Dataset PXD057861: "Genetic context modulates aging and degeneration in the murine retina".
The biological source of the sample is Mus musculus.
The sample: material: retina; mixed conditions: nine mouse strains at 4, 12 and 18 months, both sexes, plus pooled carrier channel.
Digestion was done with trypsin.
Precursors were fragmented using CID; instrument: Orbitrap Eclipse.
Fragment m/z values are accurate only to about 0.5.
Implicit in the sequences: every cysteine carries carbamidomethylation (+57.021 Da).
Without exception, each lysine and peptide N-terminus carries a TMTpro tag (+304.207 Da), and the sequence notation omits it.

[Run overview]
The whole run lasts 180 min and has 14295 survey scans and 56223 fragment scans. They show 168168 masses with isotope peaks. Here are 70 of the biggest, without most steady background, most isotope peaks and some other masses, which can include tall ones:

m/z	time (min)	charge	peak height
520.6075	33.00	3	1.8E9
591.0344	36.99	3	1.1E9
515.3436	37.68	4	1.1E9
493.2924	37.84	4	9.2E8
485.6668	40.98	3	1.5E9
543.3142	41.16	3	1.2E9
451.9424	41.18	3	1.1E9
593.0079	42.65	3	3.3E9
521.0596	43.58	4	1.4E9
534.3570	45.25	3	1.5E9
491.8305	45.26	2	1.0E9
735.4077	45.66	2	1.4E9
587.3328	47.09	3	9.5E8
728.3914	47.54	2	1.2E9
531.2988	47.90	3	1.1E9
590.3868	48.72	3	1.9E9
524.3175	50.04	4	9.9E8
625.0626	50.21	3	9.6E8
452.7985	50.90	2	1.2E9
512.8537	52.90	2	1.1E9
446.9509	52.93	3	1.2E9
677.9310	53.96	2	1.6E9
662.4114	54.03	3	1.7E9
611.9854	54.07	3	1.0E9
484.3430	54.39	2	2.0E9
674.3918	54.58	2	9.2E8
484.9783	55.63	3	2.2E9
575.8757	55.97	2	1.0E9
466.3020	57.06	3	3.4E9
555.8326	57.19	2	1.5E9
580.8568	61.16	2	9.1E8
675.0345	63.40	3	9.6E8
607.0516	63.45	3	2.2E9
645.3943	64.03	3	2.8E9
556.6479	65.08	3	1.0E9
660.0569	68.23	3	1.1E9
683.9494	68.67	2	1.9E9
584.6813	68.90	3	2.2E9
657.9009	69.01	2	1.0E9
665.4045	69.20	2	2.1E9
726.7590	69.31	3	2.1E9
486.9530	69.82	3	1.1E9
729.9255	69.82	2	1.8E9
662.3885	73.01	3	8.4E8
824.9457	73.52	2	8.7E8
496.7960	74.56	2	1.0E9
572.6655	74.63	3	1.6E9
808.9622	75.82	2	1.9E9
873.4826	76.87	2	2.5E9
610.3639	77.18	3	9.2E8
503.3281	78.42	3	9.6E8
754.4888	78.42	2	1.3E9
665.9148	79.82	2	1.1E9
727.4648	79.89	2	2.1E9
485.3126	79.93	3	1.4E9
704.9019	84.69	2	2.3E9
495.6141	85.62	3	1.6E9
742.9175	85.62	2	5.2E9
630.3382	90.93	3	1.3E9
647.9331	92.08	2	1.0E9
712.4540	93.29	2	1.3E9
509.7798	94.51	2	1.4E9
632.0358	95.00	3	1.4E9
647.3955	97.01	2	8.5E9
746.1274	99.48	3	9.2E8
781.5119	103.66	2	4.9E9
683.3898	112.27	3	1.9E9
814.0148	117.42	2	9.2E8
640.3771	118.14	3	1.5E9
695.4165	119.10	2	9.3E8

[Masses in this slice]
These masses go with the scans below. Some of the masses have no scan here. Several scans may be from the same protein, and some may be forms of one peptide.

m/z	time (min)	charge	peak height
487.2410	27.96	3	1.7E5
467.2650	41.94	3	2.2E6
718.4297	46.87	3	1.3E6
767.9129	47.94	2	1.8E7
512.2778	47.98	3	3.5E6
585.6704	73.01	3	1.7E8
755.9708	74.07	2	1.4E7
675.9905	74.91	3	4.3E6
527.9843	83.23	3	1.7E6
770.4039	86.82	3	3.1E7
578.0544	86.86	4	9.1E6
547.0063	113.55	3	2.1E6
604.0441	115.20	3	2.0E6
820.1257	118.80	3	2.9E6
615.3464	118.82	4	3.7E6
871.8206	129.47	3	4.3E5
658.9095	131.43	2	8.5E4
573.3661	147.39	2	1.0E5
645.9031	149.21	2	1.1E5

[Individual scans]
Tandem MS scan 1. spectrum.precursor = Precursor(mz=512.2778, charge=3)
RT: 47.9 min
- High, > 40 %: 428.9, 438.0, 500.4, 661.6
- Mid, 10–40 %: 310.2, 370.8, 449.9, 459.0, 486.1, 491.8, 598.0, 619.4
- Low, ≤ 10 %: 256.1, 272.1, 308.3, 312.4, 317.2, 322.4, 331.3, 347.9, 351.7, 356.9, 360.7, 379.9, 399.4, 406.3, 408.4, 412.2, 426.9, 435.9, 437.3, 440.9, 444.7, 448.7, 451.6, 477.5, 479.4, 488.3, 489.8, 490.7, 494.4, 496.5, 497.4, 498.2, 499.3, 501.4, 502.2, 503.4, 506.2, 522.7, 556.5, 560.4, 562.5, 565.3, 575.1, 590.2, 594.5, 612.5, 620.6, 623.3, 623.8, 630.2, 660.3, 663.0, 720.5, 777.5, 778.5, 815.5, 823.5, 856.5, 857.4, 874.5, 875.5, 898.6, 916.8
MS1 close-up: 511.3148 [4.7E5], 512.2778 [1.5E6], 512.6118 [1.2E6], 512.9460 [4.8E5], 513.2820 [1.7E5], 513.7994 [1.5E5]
Proposed peptide: TPGTPGTPSYPR
Reliability: confident
Fragment assignments: y8²⁺ at 438.0, b4 at 661.6, y8-H2O²⁺ at 428.9, b7-H2O²⁺ at 449.9, y5 at 619.4, b7²⁺ at 459.0, y5²⁺ at 310.2, b4²⁺ at 331.3, y7 at 777.5, y8 at 874.5, y8-H2O at 856.5, b1 at 406.3, y5+i at 620.6, b2 at 503.4, b7-H2O at 898.6, b3 at 560.4, y2 at 272.1, y7+i at 778.5, y8+i at 875.5, y8-H2O+i at 857.4

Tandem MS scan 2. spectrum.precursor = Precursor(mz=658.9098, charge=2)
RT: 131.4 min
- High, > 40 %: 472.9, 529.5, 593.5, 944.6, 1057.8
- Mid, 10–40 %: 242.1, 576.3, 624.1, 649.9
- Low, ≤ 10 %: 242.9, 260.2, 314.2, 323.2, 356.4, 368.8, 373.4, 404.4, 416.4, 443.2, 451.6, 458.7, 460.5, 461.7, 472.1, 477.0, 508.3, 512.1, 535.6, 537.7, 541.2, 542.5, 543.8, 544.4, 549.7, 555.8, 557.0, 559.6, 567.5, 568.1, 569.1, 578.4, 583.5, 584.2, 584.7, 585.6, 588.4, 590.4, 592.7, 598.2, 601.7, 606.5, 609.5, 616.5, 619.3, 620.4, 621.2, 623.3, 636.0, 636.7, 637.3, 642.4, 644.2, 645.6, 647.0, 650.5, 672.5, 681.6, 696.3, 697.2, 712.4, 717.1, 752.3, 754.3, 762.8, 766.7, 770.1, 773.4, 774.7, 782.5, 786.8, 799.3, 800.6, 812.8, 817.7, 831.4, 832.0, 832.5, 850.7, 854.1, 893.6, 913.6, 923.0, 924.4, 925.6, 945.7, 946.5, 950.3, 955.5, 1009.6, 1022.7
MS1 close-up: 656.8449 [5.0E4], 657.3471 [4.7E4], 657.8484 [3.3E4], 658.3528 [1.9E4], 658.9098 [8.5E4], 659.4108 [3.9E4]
Proposed peptide: VLQEGLLQL
Reliability: confident
Fragment assignments: b7 at 1057.8, b6 at 944.6, prec-H2O²⁺ at 649.9, y2-H2O at 242.1, y2 at 260.2, b4 at 774.7, b3 at 645.6, b1 at 404.4, y3 at 373.4, b6+i at 945.7, y7 at 800.6

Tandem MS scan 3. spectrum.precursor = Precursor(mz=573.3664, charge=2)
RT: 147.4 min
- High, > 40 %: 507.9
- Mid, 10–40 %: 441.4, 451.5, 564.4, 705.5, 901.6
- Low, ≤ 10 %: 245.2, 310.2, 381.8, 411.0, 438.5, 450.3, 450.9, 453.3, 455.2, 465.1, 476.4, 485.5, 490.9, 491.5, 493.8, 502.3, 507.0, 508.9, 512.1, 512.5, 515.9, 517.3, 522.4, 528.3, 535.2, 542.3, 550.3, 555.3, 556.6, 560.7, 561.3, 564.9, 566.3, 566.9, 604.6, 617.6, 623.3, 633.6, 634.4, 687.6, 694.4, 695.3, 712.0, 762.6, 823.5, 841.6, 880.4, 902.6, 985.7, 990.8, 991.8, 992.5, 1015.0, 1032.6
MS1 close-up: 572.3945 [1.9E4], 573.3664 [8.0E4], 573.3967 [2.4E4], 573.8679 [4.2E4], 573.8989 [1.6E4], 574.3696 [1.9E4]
Proposed peptide: WITPVLL
Reliability: fairly confident
Fragment assignments: b5 at 901.6, b3 at 705.5, prec-H2O²⁺ at 564.4, y4 at 441.4, y2 at 245.2, y5 at 542.3, b2 at 604.6, b5+i at 902.6

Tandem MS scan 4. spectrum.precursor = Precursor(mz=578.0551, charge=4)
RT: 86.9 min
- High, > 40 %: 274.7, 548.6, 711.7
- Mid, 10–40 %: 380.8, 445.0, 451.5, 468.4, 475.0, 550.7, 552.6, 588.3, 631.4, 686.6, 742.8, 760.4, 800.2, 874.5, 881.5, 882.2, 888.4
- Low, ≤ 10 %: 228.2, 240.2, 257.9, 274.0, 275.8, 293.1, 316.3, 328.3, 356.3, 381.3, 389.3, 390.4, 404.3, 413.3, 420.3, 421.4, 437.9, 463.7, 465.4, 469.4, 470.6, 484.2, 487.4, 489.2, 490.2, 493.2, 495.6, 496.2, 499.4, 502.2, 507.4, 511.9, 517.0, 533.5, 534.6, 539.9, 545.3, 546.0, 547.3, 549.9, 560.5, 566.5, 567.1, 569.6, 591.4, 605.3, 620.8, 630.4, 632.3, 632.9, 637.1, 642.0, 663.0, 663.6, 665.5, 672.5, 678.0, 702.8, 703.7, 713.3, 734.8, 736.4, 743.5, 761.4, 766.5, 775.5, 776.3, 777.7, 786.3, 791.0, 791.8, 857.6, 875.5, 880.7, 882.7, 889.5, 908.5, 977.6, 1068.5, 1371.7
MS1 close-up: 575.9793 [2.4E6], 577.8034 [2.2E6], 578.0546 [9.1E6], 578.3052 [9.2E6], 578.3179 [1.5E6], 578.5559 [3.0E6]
Proposed peptide: YYEQPDN(+0.98)GVLNYPK
Reliability: fairly confident
Fragment assignments: y10²⁺ or y3 at 711.7, y2 at 548.6, y2²⁺ at 274.7, b9²⁺ at 686.6, b12²⁺ at 881.5, b4 at 888.4, b4²⁺ at 445.0, b3²⁺ at 380.8, y1 at 451.5, b11²⁺ at 800.2, b2 at 631.4, b3 at 760.4, b10²⁺ at 742.8, b1 at 468.4, b8²⁺ at 637.1, y3²⁺ at 356.3, b4+i at 889.5, b2+i at 632.3, b1+i at 469.4, b3+i at 761.4, y11²⁺ at 775.5, b9 at 1371.7, y4²⁺ at 413.3

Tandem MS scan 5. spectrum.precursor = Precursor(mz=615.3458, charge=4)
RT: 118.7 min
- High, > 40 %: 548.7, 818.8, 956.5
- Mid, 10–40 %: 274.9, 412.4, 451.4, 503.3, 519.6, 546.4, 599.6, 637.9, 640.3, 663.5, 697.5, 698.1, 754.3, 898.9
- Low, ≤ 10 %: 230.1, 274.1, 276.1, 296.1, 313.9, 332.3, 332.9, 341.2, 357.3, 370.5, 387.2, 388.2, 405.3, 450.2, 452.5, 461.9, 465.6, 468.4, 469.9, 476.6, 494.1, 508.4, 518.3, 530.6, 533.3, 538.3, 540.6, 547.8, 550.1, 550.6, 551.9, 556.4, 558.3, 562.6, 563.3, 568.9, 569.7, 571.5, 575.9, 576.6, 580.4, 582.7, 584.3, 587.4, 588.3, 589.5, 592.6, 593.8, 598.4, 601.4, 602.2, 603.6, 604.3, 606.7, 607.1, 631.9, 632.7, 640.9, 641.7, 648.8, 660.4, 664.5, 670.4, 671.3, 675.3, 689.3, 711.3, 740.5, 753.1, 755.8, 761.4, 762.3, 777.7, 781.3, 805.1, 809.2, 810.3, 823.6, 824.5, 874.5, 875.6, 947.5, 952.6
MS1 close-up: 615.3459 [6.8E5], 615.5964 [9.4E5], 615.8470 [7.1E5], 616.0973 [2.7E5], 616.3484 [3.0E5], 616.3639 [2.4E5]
Proposed peptide: AHLLAQVIENLECDPK
Reliability: confident
Fragment assignments: b12²⁺ at 818.8, y2 at 548.7, b14²⁺ at 956.5, b11²⁺ at 754.3, y2²⁺ at 274.9, y1 at 451.4, b13²⁺ at 898.9, y4²⁺ at 412.4, b10²⁺ at 697.5, b7²⁺ at 519.6, y3 at 663.5, b9²⁺ at 640.3, y4 at 823.6, b8²⁺ at 575.9, y3²⁺ at 332.3, b6²⁺ at 469.9, y3+i at 664.5, y1+i at 452.5, y4+i at 824.5

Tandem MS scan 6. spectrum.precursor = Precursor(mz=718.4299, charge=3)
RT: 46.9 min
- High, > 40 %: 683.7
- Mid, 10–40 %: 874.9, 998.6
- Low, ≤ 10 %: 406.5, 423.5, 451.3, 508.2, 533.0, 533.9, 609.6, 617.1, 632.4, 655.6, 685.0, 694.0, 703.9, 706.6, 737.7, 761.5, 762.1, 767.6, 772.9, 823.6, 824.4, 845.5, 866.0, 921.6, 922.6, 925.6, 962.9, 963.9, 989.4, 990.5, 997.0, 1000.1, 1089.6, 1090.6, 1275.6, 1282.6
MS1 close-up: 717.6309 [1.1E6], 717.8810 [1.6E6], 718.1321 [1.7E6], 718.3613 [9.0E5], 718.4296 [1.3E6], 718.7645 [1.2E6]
Proposed peptide: TPEKPAPGSATGK
Reliability: confident
Fragment assignments: y12²⁺ at 874.9, b6²⁺ at 617.1, y7 at 921.6, b4²⁺ at 533.0, y7+i at 922.6, y9 at 1089.6, b8-H2O²⁺ at 685.0, b1 at 406.5, y9+i at 1090.6, y10²⁺ at 761.5

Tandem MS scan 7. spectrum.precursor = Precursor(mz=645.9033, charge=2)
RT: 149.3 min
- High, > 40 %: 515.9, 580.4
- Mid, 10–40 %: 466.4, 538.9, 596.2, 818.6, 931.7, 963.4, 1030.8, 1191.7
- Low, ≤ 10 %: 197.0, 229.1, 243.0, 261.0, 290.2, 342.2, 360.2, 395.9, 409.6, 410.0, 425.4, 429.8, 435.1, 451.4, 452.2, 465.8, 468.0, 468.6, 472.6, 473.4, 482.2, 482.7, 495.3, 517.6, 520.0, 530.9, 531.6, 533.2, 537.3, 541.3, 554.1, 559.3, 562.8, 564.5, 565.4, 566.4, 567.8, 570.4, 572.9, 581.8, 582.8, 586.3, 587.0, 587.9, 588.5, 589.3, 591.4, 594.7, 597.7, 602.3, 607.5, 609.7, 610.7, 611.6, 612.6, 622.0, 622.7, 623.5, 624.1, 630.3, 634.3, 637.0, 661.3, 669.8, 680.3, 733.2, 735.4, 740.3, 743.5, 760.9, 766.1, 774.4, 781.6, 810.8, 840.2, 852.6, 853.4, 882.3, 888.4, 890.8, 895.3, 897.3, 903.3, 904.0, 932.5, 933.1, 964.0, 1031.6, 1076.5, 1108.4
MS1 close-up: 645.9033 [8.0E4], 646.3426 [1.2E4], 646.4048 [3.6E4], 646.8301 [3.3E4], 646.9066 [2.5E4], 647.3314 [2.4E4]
Proposed peptide: FLGPVIVEI
Reliability: confident
Fragment assignments: b7 at 1030.8, b6 at 931.7, b5 at 818.6, y3-H2O at 342.2, y3 at 360.2, y2-H2O at 243.0, prec-H2O²⁺ at 637.0, y2 at 261.0, y4 at 473.4, b7+i at 1031.6, a2 at 537.3, b2 at 565.4

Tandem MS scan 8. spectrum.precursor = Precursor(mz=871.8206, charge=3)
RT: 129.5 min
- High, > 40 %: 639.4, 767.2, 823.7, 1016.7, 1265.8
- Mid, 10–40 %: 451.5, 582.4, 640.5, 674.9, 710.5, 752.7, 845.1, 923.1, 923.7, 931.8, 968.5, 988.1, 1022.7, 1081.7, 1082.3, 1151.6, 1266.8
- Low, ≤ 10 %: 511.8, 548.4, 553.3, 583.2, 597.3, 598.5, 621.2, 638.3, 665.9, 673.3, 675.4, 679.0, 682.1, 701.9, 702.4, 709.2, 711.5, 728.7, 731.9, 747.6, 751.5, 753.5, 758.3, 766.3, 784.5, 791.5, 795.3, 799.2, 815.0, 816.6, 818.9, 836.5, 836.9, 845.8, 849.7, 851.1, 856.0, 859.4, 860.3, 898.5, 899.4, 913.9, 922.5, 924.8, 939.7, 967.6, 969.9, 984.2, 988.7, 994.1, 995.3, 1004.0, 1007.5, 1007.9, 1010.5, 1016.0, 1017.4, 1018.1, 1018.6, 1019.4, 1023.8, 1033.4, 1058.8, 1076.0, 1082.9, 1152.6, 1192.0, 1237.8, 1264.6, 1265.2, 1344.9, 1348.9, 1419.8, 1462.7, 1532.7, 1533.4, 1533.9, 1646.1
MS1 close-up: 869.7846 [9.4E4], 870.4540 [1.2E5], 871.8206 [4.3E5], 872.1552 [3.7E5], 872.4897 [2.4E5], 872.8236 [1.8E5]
Proposed peptide: YGLADVVENPGIITDIGMK
Reliability: confident
Fragment assignments: b12²⁺ at 767.2, b9 at 1265.8, y3 at 639.4, b13²⁺ at 823.7, b17²⁺ at 1016.7, y6 at 968.5, y4 at 752.7, y1 at 451.5, y2 at 582.4, y7 at 1081.7, b8 at 1151.6, y10²⁺ at 674.9, b16²⁺ at 988.1, b11²⁺ at 710.5, b6 at 923.7, b7 at 1022.7, b15²⁺ at 931.8, b18²⁺ at 1082.3, b9+i at 1266.8, y3+i at 640.5, b10²⁺ at 682.1, y16²⁺ at 988.7, b8+i at 1152.6, b3 at 638.3, y10 at 1348.9, b7+i at 1023.8, y11²⁺ at 731.9, b6+i at 924.8, y2+i at 583.2, b11 at 1419.8, y4+i at 753.5, b13 at 1646.1, y11 at 1462.7

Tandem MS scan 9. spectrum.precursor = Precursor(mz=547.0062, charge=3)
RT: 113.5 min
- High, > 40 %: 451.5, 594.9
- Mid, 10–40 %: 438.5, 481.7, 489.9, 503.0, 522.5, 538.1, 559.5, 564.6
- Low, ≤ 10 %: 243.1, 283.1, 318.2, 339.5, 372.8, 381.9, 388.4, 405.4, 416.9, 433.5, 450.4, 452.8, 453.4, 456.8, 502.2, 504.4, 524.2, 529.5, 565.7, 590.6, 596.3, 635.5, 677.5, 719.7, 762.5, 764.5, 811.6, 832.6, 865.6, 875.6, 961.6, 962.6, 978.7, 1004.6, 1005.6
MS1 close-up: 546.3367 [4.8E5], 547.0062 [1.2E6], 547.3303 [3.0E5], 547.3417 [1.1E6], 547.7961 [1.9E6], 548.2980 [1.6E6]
Proposed peptide: DTREVVAIK
Reliability: fairly confident
Fragment assignments: b8²⁺ at 594.9, y1 at 451.5, b6²⁺ at 503.0, y6²⁺ at 481.7, b7²⁺ at 538.1, y2 at 564.6, b6 at 1004.6, y3 at 635.5, y2+i at 565.7, b6+i at 1005.6

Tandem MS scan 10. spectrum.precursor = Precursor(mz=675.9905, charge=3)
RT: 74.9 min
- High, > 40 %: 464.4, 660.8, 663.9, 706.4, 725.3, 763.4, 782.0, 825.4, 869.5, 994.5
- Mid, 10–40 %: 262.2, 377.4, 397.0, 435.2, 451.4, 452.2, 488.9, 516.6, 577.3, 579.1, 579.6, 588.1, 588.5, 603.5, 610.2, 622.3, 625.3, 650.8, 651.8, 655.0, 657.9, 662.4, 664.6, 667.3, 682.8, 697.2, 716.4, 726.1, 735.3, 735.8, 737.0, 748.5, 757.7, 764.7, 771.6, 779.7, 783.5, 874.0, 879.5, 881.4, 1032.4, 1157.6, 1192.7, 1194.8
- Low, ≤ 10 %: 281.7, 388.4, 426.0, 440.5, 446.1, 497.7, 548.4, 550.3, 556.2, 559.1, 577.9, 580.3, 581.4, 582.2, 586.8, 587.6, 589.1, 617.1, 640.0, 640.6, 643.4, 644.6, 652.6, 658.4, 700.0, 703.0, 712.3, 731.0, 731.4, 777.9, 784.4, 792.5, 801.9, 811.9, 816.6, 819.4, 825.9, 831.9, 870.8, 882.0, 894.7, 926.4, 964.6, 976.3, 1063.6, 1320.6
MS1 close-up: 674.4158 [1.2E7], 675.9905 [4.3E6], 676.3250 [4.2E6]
Proposed peptide: STELGSDYYELSDSR
Reliability: confident
Fragment assignments: b9²⁺ at 660.8, b11²⁺ at 782.0, b12²⁺ at 825.4, y7 at 869.5, y4 at 464.4, y6 at 706.4, b10²⁺ at 725.3, b7 at 994.5, b8 at 1157.6, y3 at 377.4, b8²⁺ at 579.1, y5 at 577.3, b3 at 622.3, b7-H2O²⁺ at 488.9, y8 at 1032.4, b4 at 735.3, y2 at 262.2, b6 at 879.5, y8²⁺ at 516.6, y7²⁺ at 435.2, b14²⁺ at 926.4, y12²⁺ at 703.0, b7²⁺ at 497.7, b9 at 1320.6, b5 at 792.5, b12-H2O²⁺ at 816.6

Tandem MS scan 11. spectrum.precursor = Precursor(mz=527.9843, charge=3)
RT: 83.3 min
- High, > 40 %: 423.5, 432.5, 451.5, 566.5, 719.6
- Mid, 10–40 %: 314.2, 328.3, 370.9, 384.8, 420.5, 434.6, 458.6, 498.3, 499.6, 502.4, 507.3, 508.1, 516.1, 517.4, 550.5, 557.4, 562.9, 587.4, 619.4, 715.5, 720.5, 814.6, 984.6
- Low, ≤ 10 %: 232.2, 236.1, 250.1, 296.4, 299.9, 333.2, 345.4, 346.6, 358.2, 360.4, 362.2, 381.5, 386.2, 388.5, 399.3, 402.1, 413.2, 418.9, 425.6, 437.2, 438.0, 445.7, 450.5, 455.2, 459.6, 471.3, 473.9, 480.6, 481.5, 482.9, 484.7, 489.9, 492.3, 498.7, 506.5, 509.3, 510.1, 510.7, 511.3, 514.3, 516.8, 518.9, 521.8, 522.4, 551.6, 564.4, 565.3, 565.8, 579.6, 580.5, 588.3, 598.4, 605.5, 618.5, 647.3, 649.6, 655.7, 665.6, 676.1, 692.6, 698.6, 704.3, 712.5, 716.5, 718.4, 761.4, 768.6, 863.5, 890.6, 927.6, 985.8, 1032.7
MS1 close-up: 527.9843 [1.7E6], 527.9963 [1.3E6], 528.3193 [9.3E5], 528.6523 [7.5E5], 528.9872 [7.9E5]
Proposed peptide: GHVGLVQELLGR
Reliability: confident
Fragment assignments: b5²⁺ at 384.8, y6 at 715.5, b2 at 499.6, b6²⁺ at 434.6, y3-NH3 or b4²⁺ at 328.3, y7 at 814.6, b8²⁺ at 562.9, b9²⁺ at 619.4, y9 at 984.6, b7²⁺ at 498.3, y4 at 458.6, y5 at 587.4, b10²⁺ at 676.1, y3 at 345.4, y6+i at 716.5, y2 at 232.2, y9+i at 985.8, y8 at 927.6, b3 at 598.4, b5 at 768.6, y5+i at 588.3

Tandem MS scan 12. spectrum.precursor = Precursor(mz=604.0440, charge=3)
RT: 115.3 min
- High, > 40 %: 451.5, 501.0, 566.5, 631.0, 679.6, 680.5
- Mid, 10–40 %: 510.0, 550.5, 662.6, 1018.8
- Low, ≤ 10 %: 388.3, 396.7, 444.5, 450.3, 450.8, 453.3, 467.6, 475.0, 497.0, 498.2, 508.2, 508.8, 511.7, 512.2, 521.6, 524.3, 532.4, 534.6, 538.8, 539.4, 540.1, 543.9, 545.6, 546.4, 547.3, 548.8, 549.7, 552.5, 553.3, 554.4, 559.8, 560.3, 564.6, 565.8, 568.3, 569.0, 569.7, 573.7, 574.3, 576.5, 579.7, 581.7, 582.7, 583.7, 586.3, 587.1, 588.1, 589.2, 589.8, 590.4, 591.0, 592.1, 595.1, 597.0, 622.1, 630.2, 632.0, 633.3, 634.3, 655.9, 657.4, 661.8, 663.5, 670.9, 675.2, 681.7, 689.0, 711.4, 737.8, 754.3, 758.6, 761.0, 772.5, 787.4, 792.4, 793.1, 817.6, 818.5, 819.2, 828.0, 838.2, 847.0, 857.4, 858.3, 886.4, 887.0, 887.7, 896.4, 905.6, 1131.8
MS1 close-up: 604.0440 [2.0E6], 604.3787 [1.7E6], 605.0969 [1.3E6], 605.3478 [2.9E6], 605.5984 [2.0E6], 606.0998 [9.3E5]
Proposed peptide: LATDLSLIEVK
Reliability: confident
Fragment assignments: b8²⁺ at 566.5, b10²⁺ at 680.5, y1 at 451.5, b9²⁺ at 631.0, b7-H2O²⁺ at 501.0, y3 at 679.6, y2 at 550.5, b7²⁺ at 510.0, b7 at 1018.8, y3-NH3 at 662.6, b6-H2O or y5-H2O at 887.7, b6 at 905.6, b8 at 1131.8, y3-NH3+i at 663.5

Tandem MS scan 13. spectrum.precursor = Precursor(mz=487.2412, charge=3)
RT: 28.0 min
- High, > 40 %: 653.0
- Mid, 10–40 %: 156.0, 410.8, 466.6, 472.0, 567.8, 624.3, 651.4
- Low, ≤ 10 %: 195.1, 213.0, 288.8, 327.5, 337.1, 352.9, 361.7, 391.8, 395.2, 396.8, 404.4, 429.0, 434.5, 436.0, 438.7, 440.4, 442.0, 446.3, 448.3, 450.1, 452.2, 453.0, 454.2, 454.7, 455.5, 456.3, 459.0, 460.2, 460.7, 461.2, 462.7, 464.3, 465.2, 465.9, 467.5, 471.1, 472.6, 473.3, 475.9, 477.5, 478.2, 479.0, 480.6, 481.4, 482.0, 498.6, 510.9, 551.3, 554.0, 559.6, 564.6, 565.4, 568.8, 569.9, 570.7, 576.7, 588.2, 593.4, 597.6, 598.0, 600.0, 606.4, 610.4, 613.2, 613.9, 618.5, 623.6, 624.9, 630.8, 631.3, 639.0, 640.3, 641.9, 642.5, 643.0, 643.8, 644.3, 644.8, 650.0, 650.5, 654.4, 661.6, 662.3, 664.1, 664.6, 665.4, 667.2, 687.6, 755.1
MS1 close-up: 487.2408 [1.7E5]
Proposed peptide: RDEDAENLGH
Reliability: confident
Fragment assignments: b9²⁺ at 653.0, b7²⁺ at 567.8, b8²⁺ at 624.3, b4²⁺ at 410.8, y1 at 156.0, b1 at 461.2, y6 at 640.3, y2 at 213.0, b6²⁺ at 510.9

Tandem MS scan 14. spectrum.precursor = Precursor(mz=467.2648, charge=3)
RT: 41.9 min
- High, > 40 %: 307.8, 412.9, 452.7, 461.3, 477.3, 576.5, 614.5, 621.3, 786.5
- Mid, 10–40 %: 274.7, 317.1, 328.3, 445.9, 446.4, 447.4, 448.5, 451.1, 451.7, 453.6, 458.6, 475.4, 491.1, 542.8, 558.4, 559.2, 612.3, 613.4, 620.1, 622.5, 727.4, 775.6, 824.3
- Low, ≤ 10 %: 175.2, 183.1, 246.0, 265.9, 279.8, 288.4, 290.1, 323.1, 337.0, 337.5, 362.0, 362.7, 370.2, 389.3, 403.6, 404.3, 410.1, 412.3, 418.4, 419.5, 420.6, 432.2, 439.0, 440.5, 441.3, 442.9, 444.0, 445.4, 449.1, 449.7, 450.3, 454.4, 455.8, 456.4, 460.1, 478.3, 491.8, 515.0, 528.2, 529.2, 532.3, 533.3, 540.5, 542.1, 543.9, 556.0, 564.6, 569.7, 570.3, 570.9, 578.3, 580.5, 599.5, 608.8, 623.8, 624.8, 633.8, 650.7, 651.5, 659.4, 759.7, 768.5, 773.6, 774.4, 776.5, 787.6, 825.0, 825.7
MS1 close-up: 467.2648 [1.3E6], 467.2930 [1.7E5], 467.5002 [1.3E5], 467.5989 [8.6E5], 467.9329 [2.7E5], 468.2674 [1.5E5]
Proposed peptide: GLTPLHCAAR
Reliability: confident
Fragment assignments: y5 at 614.5, b3 at 576.5, y7²⁺ at 412.9, prec-H2O³⁺ at 461.3, y5²⁺ at 307.8, b5 at 786.5, y4 at 477.3, b3-H2O at 558.4, y7 at 824.3, y6 at 727.4, y3 at 317.1, b2 at 475.4, b9²⁺ at 613.4, b3-H2O+i at 559.2, y4+i at 478.3, b5+i at 787.6, y1 at 175.2

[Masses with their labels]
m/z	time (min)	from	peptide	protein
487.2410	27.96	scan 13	RDEDAENLGH	Atp1b2
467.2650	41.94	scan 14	GLTPLHCAAR	Ank2
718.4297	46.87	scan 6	TPEKPAPGSATGK	Ank2
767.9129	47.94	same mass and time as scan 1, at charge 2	TPGTPGTPSYPR	Map2
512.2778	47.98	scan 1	TPGTPGTPSYPR	Map2
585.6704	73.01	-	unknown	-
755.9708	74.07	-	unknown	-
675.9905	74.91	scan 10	STELGSDYYELSDSR	Map2
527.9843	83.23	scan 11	GHVGLVQELLGR	Ank2
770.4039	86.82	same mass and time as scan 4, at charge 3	YYEQPDN(+0.98)GVLNYPK	Atp1b2
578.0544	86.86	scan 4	YYEQPDN(+0.98)GVLNYPK	Atp1b2
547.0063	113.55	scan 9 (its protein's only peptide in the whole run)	DTREVVAIK	Ulk3 (rests on one peptide)
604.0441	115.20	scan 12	LATDLSLIEVK	Map2
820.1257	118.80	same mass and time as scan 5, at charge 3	AHLLAQVIENLECDPK	Dcps
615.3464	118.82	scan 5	AHLLAQVIENLECDPK	Dcps
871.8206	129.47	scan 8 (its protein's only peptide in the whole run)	YGLADVVENPGIITDIGMK	Fbxo38 (rests on one peptide)
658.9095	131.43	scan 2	VLQEGLLQL	Huwe1
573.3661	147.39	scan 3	WITPVLL	Huwe1
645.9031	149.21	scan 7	FLGPVIVEI	Ank2 (or a close relative)

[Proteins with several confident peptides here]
- Scans 1, 10 and 12: 3 peptides of Microtubule-associated protein 2 (Map2, P20357). These scans cover residues 583-597, 910-920 and 1617-1628 of its 1828 residues.
- Scans 2 and 3: 2 peptides of E3 ubiquitin-protein ligase HUWE1 (Huwe1, Q7TMY8). These scans cover residues 840-848 and 1582-1588 of its 4377 residues.
- Scans 4 and 13: 2 peptides of Sodium/potassium-transporting ATPase subunit beta-2 (Atp1b2, P14231). These scans cover residues 134-147 and 204-213 of its 290 residues.
- Scans 6, 7, 11 and 14: 4 peptides of Ankyrin-2 (Ank2, Q8C8R3). These scans cover residues 75-86, 299-308, 1040-1048 and 1905-1917 of its 3898 residues. 1 of the peptides could also come from a close relative.